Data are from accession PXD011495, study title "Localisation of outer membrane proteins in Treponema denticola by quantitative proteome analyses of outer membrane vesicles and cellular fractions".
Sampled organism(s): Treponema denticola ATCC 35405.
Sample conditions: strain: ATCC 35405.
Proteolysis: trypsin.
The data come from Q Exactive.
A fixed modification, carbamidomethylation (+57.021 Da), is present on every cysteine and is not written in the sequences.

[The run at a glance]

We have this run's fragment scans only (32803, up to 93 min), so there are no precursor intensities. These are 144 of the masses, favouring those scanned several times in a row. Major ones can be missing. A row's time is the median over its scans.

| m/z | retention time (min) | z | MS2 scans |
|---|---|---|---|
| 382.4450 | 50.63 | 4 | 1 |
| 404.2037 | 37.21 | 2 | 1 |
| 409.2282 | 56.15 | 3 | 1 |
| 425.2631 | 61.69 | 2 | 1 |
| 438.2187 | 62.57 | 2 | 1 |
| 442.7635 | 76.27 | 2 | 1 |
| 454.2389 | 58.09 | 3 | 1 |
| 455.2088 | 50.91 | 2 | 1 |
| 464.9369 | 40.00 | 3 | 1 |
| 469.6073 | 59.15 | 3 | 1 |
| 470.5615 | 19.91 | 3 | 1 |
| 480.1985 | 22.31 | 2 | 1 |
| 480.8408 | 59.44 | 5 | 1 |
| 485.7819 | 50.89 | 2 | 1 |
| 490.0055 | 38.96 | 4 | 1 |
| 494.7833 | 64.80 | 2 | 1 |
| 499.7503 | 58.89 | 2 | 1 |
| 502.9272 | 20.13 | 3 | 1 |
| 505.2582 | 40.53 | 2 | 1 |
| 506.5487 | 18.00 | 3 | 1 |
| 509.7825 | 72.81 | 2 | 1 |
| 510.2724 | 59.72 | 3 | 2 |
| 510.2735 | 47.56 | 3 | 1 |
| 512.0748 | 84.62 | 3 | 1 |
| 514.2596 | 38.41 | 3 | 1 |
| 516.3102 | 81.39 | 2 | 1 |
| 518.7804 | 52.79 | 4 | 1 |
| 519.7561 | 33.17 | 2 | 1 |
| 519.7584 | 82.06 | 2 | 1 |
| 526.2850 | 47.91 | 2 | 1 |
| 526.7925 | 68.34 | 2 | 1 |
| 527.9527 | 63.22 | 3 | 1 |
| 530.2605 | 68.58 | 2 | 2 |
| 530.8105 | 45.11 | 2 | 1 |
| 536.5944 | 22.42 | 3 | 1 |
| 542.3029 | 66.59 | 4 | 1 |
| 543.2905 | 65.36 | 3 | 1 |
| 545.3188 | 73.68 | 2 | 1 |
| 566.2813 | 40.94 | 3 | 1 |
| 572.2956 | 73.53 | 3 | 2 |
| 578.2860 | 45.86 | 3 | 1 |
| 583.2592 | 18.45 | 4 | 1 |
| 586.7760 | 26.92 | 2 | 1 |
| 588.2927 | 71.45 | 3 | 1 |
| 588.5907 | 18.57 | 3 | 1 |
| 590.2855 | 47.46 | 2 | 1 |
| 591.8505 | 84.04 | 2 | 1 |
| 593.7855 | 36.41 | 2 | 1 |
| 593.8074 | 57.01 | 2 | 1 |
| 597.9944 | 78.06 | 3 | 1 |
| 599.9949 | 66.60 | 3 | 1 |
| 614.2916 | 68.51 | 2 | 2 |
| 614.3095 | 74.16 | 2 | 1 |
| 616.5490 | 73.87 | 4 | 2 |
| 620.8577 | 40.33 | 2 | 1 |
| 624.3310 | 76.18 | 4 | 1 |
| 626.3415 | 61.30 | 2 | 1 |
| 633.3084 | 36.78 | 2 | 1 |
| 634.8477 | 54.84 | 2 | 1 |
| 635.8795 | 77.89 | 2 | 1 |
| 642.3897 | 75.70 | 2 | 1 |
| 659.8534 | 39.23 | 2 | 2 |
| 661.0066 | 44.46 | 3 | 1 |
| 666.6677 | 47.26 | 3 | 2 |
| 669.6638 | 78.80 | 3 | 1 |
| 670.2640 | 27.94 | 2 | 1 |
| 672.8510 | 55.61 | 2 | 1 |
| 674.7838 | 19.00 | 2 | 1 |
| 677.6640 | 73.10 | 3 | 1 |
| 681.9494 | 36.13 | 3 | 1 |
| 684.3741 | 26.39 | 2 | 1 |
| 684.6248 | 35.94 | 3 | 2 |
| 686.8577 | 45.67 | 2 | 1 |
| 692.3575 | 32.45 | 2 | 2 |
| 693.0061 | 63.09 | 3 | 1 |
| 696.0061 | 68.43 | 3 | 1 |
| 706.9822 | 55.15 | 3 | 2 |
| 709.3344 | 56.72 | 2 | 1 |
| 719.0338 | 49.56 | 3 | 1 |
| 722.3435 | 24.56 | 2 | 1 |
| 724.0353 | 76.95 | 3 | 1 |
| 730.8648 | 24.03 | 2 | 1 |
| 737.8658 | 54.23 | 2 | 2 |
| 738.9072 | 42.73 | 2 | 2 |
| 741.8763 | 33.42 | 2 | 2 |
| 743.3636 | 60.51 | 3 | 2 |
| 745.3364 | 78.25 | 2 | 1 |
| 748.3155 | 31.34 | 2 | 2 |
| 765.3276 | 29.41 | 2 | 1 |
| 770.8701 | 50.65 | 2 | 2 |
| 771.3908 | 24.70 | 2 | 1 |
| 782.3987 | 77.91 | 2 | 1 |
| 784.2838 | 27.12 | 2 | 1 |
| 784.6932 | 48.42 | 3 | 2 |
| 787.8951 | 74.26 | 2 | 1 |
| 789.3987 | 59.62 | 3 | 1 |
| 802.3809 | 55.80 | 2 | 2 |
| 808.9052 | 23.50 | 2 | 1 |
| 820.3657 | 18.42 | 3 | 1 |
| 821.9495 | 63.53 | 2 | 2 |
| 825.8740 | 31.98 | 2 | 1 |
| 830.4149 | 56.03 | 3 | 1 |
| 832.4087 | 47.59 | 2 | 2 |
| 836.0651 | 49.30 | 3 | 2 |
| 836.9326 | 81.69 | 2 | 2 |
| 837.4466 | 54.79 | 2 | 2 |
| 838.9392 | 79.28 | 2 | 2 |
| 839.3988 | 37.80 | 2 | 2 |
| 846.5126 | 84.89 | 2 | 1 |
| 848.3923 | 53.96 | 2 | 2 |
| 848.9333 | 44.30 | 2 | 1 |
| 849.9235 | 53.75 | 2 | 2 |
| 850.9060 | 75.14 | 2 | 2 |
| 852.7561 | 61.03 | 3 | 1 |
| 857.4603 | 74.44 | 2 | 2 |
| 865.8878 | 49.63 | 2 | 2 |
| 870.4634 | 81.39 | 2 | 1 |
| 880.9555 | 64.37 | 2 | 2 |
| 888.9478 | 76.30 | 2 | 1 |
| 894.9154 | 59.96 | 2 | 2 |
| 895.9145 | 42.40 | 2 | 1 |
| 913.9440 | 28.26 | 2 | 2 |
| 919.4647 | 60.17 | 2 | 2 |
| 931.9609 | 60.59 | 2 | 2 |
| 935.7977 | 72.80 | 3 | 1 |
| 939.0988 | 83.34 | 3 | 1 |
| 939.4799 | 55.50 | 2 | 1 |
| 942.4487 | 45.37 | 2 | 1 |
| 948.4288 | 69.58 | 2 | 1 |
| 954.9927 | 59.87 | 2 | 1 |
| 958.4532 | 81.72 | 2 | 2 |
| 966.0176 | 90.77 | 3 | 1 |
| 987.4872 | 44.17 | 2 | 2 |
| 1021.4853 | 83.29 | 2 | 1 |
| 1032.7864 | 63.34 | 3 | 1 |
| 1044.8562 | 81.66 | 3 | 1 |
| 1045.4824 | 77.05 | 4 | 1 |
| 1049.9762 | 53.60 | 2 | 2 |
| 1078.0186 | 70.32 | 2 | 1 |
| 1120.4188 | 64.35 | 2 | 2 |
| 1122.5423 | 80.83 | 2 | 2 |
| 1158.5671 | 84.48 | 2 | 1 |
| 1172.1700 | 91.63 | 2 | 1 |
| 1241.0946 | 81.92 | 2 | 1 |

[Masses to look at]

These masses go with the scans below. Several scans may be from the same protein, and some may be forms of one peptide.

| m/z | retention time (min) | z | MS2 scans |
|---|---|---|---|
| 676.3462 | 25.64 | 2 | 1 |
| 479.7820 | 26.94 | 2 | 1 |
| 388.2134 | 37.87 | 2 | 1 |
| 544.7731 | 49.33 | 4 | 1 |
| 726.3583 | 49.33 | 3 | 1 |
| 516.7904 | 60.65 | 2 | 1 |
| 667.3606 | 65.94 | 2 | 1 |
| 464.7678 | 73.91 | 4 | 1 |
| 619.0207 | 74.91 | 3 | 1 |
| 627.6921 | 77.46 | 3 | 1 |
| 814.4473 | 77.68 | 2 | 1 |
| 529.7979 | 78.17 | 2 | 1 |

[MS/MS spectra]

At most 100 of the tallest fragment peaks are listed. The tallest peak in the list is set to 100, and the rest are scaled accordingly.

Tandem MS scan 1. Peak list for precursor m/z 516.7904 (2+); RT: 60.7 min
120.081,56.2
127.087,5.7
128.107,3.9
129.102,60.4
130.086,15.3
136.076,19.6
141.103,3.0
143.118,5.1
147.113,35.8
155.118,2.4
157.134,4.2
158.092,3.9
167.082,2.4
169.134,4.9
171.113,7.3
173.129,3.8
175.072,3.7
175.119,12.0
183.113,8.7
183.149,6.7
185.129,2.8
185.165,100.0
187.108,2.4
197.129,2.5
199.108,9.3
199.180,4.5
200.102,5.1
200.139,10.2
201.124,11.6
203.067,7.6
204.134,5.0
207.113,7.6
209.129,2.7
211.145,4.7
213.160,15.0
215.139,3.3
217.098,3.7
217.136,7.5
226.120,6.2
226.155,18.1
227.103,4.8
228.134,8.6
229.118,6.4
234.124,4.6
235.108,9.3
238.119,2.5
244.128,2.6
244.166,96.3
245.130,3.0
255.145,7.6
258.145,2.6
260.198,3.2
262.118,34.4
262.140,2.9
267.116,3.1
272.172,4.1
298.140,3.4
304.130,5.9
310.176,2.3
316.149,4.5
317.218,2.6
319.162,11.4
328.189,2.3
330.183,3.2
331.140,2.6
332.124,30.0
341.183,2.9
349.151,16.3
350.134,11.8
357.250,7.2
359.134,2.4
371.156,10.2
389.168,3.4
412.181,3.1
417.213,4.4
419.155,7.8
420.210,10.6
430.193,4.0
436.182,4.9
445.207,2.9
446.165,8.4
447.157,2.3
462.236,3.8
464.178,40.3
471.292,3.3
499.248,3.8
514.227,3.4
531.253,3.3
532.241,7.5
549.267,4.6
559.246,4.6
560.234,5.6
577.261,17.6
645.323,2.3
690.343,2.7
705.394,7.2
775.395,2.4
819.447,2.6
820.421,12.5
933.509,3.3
Fragment annotation: y1 (147.113), y2 (244.166), y3 (357.250), y4 (471.292), y6 (705.394), y7 (820.421), y8 (933.509), b2 (213.160), b3 (328.189), y1-H2O (129.102), y1-NH3 (130.086), y2-H2O (226.155), b3-H2O (310.176), a2 (185.165), internal LDS-H2O (298.140), internal LDS (316.149), internal SFN-H2O (331.140), internal DSF-H2O (332.124), internal SFN (349.151), internal DSF (350.134), internal SFNI (462.236), internal DSFN (464.178), immonium F (120.081)
Assignment: VLDSFNIPK (0.99)

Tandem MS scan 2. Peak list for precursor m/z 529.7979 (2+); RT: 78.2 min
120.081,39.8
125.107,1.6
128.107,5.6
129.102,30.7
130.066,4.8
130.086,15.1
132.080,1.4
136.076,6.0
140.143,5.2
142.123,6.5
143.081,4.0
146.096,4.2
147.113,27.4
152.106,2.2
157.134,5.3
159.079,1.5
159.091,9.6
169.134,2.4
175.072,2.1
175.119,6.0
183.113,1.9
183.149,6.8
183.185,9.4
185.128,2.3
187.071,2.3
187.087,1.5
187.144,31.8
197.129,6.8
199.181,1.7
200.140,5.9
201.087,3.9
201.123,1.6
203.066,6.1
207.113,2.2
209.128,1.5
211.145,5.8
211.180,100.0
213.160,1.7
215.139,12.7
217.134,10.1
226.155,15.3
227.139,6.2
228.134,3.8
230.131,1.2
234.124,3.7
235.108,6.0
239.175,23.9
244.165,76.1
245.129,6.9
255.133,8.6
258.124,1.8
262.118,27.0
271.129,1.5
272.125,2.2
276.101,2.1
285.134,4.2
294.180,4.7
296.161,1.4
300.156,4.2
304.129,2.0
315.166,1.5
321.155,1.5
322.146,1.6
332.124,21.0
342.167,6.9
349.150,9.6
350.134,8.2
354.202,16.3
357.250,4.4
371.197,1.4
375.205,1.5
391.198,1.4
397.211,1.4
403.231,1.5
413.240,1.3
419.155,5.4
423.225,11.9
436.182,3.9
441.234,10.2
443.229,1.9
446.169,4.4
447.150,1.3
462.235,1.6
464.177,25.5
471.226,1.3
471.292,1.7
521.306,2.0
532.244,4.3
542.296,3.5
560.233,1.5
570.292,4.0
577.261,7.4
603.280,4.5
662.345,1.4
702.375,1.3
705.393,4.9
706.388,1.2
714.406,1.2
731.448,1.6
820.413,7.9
Against scan 1, the neutral mass is about 26.02 Da heavier. The peaks in common include scan 1's y1, y2, y3, y4, y6 and y7. Moved by the same mass: scan 1's b2 to 239.175, b3 to 354.202.
Fragment annotation: y1 (147.113), y2 (244.165), y3 (357.250), y4 (471.292), y6 (705.393), y7 (820.413), b2 (239.175), b3 (354.202), b4 (441.234), y1-H2O (129.102), y1-NH3 (130.086), y2-H2O (226.155), y2-NH3 (227.139), b4-H2O (423.225), b5-H2O (570.292), a2 (211.180), a4 (413.240), internal DS-CO (175.072), internal IP-CO (183.149), internal NI-CO (200.140), internal DS (203.066), internal SF-CO (207.113), internal IP (211.145), internal NI (228.134), internal FN-CO (234.124), internal SF (235.108), internal FN (262.118), internal DSF-H2O (332.124), internal SFN (349.150), internal DSF (350.134), internal FNI (375.205), internal SFNI (462.235), internal DSFN (464.177), immonium F (120.081)
Assignment: (+26.02)-VLDSFNIPK (0.90)

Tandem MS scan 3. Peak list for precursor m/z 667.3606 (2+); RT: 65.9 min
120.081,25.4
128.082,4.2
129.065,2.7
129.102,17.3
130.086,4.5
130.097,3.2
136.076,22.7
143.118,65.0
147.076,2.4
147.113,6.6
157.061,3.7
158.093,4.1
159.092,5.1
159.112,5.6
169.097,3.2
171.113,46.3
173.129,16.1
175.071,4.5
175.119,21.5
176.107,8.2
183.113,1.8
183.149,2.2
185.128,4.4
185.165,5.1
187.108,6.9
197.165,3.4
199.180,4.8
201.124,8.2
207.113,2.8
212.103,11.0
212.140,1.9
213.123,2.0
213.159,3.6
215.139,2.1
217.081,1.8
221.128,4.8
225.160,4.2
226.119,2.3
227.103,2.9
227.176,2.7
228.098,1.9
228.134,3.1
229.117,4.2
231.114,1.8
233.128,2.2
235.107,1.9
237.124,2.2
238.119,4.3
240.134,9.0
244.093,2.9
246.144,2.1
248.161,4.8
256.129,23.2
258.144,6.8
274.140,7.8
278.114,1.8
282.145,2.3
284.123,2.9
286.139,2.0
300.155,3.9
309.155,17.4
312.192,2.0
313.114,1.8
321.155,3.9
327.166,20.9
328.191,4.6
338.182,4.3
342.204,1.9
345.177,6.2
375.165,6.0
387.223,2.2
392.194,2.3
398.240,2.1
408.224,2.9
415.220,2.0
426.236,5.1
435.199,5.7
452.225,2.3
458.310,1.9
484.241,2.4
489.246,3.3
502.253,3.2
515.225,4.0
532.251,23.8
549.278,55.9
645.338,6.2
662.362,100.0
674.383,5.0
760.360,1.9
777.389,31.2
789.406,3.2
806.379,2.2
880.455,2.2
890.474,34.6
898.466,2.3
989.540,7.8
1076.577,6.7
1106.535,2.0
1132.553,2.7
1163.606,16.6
Fragment annotation: y1 (175.119), y2 (338.182), y3 (452.225), y4 (549.278), y5 (662.362), y6 (777.389), y7 (890.474), y8 (989.540), y9 (1076.577), y10 (1163.606), b2 (171.113), b3 (258.144), b4 (345.177), y1-NH3 (158.093), y2-NH3 (321.155), y3-NH3 (435.199), y4-NH3 (532.251), y5-NH3 (645.338), y6-NH3 (760.360), b3-H2O (240.134), b4-H2O (327.166), b5-H2O (426.236), a2 (143.118), internal SS-CO (147.076), internal SS-H2O (157.061), internal VS-CO (159.112), internal VS-H2O (169.097), internal SS (175.071), internal VL-CO (185.165), internal VS (187.108), internal PN (212.103), internal VL (213.159), internal LD (229.117), internal VSS-H2O (256.129), internal VSS (274.140), internal NY (278.114), internal LDI (342.204), internal PNY (375.165), internal SSVL (387.223), internal SVLD (415.220), immonium Y (136.076)
Assignment: AVSSVLDIPNYR (0.99)
Another precursor seems to contribute: SLDDLDSEGIIR [z=2] - b2 (201.124), y4 (458.310), y6 (674.383), y7 (789.406), y10 (1132.553)

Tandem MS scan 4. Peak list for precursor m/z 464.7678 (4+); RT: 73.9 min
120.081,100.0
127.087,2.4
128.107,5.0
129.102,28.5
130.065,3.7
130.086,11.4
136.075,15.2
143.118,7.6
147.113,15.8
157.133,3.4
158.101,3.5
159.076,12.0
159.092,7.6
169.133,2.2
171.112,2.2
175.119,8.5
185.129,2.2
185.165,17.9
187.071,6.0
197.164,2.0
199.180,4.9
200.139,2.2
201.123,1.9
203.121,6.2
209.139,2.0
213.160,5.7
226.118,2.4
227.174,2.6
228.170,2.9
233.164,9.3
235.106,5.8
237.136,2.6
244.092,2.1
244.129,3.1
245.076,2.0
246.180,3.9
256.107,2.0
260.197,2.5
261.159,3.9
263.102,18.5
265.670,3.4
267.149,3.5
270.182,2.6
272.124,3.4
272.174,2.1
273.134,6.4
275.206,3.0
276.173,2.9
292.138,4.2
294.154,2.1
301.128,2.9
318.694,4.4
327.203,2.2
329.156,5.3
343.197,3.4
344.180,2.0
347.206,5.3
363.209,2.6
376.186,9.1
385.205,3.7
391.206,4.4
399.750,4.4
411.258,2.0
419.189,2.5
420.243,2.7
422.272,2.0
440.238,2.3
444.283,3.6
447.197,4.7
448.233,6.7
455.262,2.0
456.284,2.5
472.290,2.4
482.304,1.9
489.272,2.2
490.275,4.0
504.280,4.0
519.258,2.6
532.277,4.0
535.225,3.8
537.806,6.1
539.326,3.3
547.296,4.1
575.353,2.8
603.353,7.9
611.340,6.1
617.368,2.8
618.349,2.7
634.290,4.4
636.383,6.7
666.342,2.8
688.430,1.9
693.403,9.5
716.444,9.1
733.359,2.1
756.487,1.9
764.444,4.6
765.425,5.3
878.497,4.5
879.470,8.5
Fragment annotation: y1 (147.113), y2 (246.180), y4 (482.304), y5 (539.326), y6 (636.383), y6++ (318.694), y7 (693.403), y7++ (347.206), y8 (764.444), y9 (879.470), y9++ (440.238), y16++ (878.497), b2 (228.170), b3 (343.197), b4 (490.275), b5 (603.353), b6 (716.444), b14+++ (504.280), y1-H2O (129.102), y1-NH3 (130.086), y12-NH3++ (618.349), b9-NH3++ (537.806), a5 (575.353), internal AGP (226.118), internal DAG (244.092), internal PGH (292.138), internal GHV (294.154), internal DFL (376.186), internal PGHV (391.206), internal DFLI (489.272), immonium F (120.081)
Assignment: VKDFLIIFDAGPGHVVK isolated at M+1 (0.99)

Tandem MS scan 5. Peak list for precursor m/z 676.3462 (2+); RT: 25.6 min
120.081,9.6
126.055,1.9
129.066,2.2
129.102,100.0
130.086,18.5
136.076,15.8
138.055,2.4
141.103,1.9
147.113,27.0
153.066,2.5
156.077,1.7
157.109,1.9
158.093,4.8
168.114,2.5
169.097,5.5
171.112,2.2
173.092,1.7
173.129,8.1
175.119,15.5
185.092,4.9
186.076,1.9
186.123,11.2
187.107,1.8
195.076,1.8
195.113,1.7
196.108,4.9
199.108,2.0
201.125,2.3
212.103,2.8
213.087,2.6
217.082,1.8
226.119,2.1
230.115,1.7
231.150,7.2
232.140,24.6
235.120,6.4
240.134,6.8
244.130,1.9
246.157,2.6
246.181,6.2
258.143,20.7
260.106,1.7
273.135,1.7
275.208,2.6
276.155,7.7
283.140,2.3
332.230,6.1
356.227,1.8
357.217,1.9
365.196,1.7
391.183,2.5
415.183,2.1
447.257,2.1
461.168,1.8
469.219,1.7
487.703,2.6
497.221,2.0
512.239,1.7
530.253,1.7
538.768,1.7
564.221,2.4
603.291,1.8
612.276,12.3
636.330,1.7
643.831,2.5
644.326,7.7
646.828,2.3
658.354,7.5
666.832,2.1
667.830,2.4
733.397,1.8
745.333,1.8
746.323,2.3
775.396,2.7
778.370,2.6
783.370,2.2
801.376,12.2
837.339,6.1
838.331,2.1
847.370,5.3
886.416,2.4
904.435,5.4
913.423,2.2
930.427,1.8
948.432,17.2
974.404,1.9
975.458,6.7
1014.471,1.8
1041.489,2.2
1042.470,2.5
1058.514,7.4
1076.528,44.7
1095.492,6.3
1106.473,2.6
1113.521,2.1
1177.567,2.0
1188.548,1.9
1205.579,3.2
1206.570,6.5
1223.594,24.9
Fragment annotation: y1 (147.113), y2 (276.155), y3 (391.183), y6 (775.396), y7 (904.435), y8 (975.458), y10 (1223.594), b6 (733.397), b9 (1076.528), b9++ (538.768), b10 (1205.579), b10++ (603.291), y1-H2O (129.102), y1-NH3 (130.086), y2-H2O (258.143), y7-H2O (886.416), y10-NH3 (1206.570), b9-H2O (1058.514), b9-NH3++ (530.253), b10-NH3 (1188.548), precursor-NH3++ (667.830), immonium F (120.081)
Assignment: KFTAERVEDEK (0.99)

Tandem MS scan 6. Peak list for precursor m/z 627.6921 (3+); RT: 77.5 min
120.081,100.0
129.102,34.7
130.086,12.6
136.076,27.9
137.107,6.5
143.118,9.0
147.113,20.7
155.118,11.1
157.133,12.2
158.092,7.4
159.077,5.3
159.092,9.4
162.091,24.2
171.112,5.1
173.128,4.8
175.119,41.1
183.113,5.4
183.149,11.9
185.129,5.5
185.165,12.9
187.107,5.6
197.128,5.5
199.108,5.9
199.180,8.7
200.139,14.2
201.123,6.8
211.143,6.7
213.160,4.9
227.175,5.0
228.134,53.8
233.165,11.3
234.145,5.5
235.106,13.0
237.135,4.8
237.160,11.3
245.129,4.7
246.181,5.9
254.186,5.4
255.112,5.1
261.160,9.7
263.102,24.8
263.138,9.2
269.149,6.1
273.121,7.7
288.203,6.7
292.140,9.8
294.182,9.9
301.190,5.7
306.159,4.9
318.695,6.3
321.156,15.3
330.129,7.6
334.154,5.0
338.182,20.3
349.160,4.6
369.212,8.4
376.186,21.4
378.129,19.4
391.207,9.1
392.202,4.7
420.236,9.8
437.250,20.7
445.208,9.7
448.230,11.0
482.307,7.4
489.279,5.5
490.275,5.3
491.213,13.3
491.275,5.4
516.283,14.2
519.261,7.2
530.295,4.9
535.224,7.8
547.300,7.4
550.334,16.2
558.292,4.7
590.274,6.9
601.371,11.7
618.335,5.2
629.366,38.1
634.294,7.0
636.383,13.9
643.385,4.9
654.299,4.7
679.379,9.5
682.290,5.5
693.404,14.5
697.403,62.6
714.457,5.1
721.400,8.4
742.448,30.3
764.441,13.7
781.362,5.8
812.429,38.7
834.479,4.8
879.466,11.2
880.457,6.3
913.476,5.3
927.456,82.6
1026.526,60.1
Fragment annotation: y1 (147.113), y2 (246.181), y3++ (173.128), y4 (482.307), y6 (636.383), y6++ (318.695), y7 (693.404), y8 (764.441), y9 (879.466), y10 (1026.526), b2 (254.186), b3 (369.212), b4 (516.283), b5 (629.366), b6 (742.448), y1-H2O (129.102), y1-NH3 (130.086), y12-NH3++ (618.335), b2-NH3 (237.160), a5 (601.371), a6 (714.457), internal PGH (292.140), internal GPGH (349.160), internal DFL (376.186), internal PGHV (391.207), internal PGHVV (490.275), immonium F (120.081)
Assignment: (+26.02)-VKDFLIIFDAGPGHVVK (0.90)

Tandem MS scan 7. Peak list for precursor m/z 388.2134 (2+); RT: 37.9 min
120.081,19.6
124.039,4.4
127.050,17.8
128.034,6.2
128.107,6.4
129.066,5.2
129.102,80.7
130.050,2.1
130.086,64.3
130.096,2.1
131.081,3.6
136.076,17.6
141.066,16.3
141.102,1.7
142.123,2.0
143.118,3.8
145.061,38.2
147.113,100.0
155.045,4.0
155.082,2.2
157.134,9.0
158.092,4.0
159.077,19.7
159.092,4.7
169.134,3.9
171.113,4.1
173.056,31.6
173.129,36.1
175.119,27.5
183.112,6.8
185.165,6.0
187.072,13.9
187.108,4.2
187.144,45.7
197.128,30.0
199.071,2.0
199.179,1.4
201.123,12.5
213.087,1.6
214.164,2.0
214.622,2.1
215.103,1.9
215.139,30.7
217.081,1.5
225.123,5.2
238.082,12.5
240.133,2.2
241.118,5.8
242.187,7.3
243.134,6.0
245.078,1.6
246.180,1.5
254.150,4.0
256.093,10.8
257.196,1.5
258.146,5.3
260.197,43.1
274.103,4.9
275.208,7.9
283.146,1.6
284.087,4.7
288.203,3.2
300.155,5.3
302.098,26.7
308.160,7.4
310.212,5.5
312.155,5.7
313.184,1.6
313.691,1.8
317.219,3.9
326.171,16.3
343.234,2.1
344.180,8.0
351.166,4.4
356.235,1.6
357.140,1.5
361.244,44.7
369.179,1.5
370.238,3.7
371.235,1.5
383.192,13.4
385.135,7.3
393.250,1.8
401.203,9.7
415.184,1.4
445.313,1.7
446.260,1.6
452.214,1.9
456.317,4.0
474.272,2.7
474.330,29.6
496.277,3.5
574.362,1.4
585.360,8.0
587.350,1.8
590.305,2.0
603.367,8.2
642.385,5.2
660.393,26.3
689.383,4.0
Fragment annotation: y1 (147.113), y2 (260.197), y3 (361.244), y4 (474.330), y5 (603.367), y6 (660.393), b2 (173.056), b3 (302.098), b4 (415.184), y1-H2O (129.102), y1-NH3 (130.086), y2-H2O (242.187), y3-H2O (343.234), y4-H2O (456.317), y5-H2O (585.360), y6-H2O (642.385), b2-H2O (155.045), b3-H2O (284.087), a2 (145.061), a3 (274.103), internal GE-CO (159.077), internal GE (187.072), internal IT-CO (187.144), internal IT-H2O (197.128), internal IT (215.139), internal EI-H2O (225.123), internal EI (243.134), internal GEI (300.155), internal EIT-H2O (326.171), internal EIT (344.180), internal GEIT (401.203)
Assignment: N(+0.98)GEITIK (0.99)

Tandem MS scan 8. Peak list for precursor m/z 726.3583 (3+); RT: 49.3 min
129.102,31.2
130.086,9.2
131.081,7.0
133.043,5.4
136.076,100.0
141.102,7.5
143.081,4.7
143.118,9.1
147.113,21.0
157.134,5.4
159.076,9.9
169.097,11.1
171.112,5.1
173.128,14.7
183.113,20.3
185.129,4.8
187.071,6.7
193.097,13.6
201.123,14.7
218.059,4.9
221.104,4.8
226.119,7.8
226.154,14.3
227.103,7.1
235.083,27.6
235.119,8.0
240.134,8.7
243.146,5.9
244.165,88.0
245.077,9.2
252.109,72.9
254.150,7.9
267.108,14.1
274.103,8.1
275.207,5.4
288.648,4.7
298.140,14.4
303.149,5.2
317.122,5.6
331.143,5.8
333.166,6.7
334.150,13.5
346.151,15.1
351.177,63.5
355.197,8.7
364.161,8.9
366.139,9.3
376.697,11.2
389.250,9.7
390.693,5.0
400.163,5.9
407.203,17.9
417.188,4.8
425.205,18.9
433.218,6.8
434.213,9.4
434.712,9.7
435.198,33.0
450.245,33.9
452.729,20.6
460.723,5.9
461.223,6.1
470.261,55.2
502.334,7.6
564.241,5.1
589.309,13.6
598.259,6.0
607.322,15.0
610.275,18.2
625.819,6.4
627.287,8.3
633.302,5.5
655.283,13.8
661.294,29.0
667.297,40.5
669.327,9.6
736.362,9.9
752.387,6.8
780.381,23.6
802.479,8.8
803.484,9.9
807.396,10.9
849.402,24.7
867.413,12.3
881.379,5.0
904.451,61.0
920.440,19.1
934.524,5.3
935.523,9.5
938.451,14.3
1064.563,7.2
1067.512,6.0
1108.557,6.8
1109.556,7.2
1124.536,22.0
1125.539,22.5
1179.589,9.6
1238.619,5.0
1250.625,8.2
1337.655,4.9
Fragment annotation: y1 (147.113), y2 (244.165), y4 (470.261), y5 (607.322), y6 (736.362), y7 (807.396), y8 (904.451), y8++ (452.729), y9 (1067.512), y10 (1124.536), b2 (252.109), b3 (351.177), b4 (450.245), b5 (610.275), b6 (667.297), b6++ (334.150), b7 (780.381), b7++ (390.693), b8 (867.413), b8++ (434.213), b9 (938.451), b11 (1108.557), y1-H2O (129.102), y1-NH3 (130.086), y2-H2O (226.154), y3-H2O (355.197), y5-H2O (589.309), b2-NH3 (235.083), b3-H2O (333.166), b4-NH3 (433.218), b8-H2O (849.402), b8-H2O++ (425.205), b9-H2O (920.440), b9-H2O++ (460.723), a7 (752.387), internal SA-CO (131.081), internal PA-CO (141.102), internal GI-CO (143.118), internal AI-CO (157.134), internal SA (159.076), internal PA (169.097), internal GI (171.112), internal IS-CO (173.128), internal IS-H2O (183.113), internal AI (185.129), internal IS (201.123), internal CG (218.059), internal PE (227.103), internal HP (235.119), internal EH (267.108), internal PAE (298.140), internal CGI (331.143), internal EHP-H2O (346.151), internal EHP (364.161), internal PAEH (435.198), internal PAEHPE (661.294), immonium C(cam) (133.043), immonium Y (136.076), b8++ M+1 (434.712), b9-H2O++ M+1 (461.223), b11 M+1 (1109.556), y10 M+1 (1125.539)
Assignment: NHVVCGISAIGYPAEHPEPK isolated at M+2 (0.90)

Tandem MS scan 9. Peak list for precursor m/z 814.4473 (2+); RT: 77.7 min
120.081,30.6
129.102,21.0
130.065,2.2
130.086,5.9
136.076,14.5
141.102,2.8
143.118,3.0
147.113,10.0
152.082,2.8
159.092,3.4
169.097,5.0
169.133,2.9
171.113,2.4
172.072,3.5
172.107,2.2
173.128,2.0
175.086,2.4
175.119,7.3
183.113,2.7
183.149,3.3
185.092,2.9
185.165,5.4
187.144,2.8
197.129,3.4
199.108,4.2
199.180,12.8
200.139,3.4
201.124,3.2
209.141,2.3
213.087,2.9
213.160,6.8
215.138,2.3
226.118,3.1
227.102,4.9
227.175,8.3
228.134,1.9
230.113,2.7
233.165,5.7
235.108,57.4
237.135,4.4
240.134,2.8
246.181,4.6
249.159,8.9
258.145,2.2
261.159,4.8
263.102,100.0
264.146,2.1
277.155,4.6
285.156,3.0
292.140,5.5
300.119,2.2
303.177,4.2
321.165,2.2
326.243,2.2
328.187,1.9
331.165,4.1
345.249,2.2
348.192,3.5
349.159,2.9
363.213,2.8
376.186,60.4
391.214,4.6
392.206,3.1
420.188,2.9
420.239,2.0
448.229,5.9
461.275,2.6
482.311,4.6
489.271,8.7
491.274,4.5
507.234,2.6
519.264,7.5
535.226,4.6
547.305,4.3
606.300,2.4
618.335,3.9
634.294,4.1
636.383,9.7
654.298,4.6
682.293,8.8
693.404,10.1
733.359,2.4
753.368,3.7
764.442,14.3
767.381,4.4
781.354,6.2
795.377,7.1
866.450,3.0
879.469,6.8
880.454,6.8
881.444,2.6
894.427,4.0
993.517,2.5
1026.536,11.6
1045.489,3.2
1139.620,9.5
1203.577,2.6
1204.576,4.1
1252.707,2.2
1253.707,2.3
Relative to scan 6, this peptide measures about 253.17 Da lighter. The peaks in common include that scan's y1, y2, y4, y6, y7, y8, y9 and y10. Shifted by that mass: that scan's b4 to 263.102 (b2 here), b5 to 376.186 (b3 here), b6 to 489.271 (b4 here).
Fragment annotation: y1 (147.113), y2 (246.181), y3 (345.249), y4 (482.311), y6 (636.383), y7 (693.404), y8 (764.442), y9 (879.469), y10 (1026.536), y11 (1139.620), y12 (1252.707), b2 (263.102), b3 (376.186), b4 (489.271), y1-H2O (129.102), y1-NH3 (130.086), a2 (235.108), a3 (348.192), a4 (461.275), internal LI-CO (199.180), internal HV-CO (209.141), internal AGP (226.118), internal LI (227.175), internal FL-CO (233.165), internal HV (237.135), internal FL (261.159), internal PGH (292.140), internal GPGH (349.159), immonium F (120.081), y12 M+1 (1253.707)
Assignment: DFLIIFDAGPGHVVK (0.99)

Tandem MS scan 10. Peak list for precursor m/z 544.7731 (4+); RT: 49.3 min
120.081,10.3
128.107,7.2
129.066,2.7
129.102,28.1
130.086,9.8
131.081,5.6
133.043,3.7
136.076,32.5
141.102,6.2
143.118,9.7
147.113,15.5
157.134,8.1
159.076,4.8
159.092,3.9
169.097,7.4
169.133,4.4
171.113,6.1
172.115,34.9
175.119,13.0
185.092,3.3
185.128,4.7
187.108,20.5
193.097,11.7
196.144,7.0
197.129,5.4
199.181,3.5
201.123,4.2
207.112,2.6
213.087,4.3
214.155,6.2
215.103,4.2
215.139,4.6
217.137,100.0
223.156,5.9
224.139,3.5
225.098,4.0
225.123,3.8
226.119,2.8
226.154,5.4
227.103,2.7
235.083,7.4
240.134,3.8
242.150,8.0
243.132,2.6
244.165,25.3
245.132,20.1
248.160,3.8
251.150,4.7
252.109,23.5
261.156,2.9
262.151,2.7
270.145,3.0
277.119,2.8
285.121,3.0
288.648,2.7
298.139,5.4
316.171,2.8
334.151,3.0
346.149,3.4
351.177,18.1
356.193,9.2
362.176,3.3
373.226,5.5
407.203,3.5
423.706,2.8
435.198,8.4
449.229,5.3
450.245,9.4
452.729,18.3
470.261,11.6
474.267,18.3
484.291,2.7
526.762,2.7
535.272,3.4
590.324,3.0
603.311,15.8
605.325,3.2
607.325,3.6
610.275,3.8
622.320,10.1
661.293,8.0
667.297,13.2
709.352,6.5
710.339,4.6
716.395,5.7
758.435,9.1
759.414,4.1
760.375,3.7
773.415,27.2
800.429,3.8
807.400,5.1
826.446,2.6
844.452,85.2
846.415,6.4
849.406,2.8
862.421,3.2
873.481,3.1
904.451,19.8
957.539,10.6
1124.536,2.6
Fragment annotation: y1 (147.113), y2 (244.165), y3++ (187.108), y4 (470.261), y5 (607.325), y7 (807.400), y8 (904.451), y8++ (452.729), y10 (1124.536), b2 (252.109), b3 (351.177), b4 (450.245), b5 (610.275), b6 (667.297), b6++ (334.151), y1-H2O (129.102), y1-NH3 (130.086), y2-H2O (226.154), b2-NH3 (235.083), b8-H2O (849.406), internal AIG (242.150), internal PAE (298.139), internal PAEH (435.198), internal PAEHPE (661.293), immonium C(cam) (133.043), immonium Y (136.076)
Assignment: NHVVCGISAIGYPAEHPEPK isolated at M+1 (0.99)

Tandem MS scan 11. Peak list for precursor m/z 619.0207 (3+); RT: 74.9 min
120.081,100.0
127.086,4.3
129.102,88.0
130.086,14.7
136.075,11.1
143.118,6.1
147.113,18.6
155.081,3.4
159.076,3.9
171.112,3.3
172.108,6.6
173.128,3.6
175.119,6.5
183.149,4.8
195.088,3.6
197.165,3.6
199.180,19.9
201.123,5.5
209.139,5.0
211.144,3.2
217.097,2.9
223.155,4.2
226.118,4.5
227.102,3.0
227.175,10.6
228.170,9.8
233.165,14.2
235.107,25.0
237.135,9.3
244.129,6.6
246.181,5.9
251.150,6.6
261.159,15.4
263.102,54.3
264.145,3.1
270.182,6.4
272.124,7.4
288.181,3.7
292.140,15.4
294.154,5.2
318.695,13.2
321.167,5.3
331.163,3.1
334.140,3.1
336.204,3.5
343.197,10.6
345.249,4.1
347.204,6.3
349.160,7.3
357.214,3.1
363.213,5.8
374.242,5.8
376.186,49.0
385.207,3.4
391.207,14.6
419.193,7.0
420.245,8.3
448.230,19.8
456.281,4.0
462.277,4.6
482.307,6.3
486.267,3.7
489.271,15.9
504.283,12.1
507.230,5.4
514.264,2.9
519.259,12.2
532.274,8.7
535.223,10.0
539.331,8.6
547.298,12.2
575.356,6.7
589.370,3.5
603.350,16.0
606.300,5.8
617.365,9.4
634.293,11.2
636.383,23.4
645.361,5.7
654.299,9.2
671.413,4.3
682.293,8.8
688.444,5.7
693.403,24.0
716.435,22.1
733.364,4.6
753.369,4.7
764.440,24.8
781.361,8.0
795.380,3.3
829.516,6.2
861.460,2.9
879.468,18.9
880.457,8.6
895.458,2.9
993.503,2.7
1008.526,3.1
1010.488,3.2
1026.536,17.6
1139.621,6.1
Against scan 6, this peptide measures about 26.01 Da lighter. The peaks in common include scan 6's y3++, y4, y6, y6++, y7, y8, y9 and y10. Moved by the same mass: that scan's b2 to 228.170, b3 to 343.197, b5 to 603.350, b6 to 716.435.
Fragment annotation: y1 (147.113), y2 (246.181), y3 (345.249), y3++ (173.128), y4 (482.307), y5 (539.331), y6 (636.383), y6++ (318.695), y7 (693.403), y7++ (347.204), y8 (764.440), y9 (879.468), y10 (1026.536), y11 (1139.621), b2 (228.170), b3 (343.197), b5 (603.350), b6 (716.435), b7 (829.516), y1-H2O (129.102), y1-NH3 (130.086), y9-H2O (861.460), y10-H2O (1008.526), b2-NH3 (211.144), a5 (575.356), internal AGP (226.118), internal PGH (292.140), internal GHV (294.154), internal FDA (334.140), internal HVV (336.204), internal GPGH (349.160), internal FLI (374.242), internal DFL (376.186), internal PGHV (391.207), internal DFLI (489.271), internal KDFL (504.283), immonium F (120.081)
Assignment: VKDFLIIFDAGPGHVVK (0.99)

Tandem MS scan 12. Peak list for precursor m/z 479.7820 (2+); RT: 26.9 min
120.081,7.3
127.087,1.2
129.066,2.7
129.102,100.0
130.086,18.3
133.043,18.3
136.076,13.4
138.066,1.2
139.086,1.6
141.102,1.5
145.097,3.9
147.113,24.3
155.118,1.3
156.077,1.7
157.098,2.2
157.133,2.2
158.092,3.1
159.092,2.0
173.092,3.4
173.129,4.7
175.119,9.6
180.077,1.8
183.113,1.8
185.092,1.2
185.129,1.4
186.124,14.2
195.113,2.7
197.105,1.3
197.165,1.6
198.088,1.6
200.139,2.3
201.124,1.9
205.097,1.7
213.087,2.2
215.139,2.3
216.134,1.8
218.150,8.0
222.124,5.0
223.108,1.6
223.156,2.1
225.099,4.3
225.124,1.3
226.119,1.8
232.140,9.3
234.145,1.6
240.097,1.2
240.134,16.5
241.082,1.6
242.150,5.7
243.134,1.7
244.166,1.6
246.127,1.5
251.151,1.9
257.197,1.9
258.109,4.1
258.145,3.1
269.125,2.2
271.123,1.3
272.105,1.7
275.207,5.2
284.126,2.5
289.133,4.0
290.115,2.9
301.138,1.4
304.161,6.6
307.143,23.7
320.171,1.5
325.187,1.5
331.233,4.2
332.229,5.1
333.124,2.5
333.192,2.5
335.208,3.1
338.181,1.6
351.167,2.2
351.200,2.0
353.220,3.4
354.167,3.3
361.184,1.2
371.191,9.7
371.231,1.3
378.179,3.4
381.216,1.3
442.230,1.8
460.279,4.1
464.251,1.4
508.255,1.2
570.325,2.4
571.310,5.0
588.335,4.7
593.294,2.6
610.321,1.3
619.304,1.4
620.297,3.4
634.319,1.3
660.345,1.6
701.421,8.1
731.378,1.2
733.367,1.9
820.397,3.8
Fragment annotation: y1 (147.113), y2 (218.150), y3 (331.233), y4 (460.279), y5 (588.335), y6 (701.421), b2 (258.145), b3 (371.231), y1-H2O (129.102), y1-NH3 (130.086), y2-H2O (200.139), y2-NH3 (201.124), y5-H2O (570.325), y5-NH3 (571.310), b2-H2O (240.134), b3-H2O (353.220), b5-H2O (610.321), internal IQE (371.191), internal QELA (442.230)
Assignment: EKIQELAK (0.95)

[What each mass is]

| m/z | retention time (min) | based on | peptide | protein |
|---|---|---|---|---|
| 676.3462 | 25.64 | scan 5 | KFTAERVEDEK | Nitroreductase family protein (Q73PT8) |
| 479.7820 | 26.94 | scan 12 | EKIQELAK | Nitroreductase family protein (Q73PT8) |
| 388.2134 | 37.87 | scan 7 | N(+0.98)GEITIK | Lipoprotein (Q73L12) |
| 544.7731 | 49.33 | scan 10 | NHVVCGISAIGYPAEHPEPK isolated at M+1 | Nitroreductase family protein (Q73PT8) |
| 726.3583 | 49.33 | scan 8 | NHVVCGISAIGYPAEHPEPK isolated at M+2 | Nitroreductase family protein (Q73PT8) |
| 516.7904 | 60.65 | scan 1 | VLDSFNIPK | Nitroreductase family protein (Q73PT8) |
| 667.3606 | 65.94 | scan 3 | AVSSVLDIPNYR | Nitroreductase family protein (Q73PT8) |
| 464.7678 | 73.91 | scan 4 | VKDFLIIFDAGPGHVVK isolated at M+1 | Lipoprotein (Q73L12) |
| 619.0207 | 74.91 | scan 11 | VKDFLIIFDAGPGHVVK | Lipoprotein (Q73L12) |
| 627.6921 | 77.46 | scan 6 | (+26.02)-VKDFLIIFDAGPGHVVK | Lipoprotein (Q73L12) |
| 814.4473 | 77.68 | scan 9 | DFLIIFDAGPGHVVK | Lipoprotein (Q73L12) |
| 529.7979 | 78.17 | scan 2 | (+26.02)-VLDSFNIPK | Nitroreductase family protein (Q73PT8) |

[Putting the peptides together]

- Scans 1, 2, 3, 5, 8, 10 and 12: 5 peptides of Nitroreductase family protein (TDE_0708, Q73PT8). These scans cover residues 16-26, 55-74 and 133-161 of its 171 residues.
- Scans 4, 6, 7, 9 and 11: 3 peptides of Lipoprotein (TDE_2054, Q73L12). These scans cover residues 76-82 and 88-104 of its 112 residues.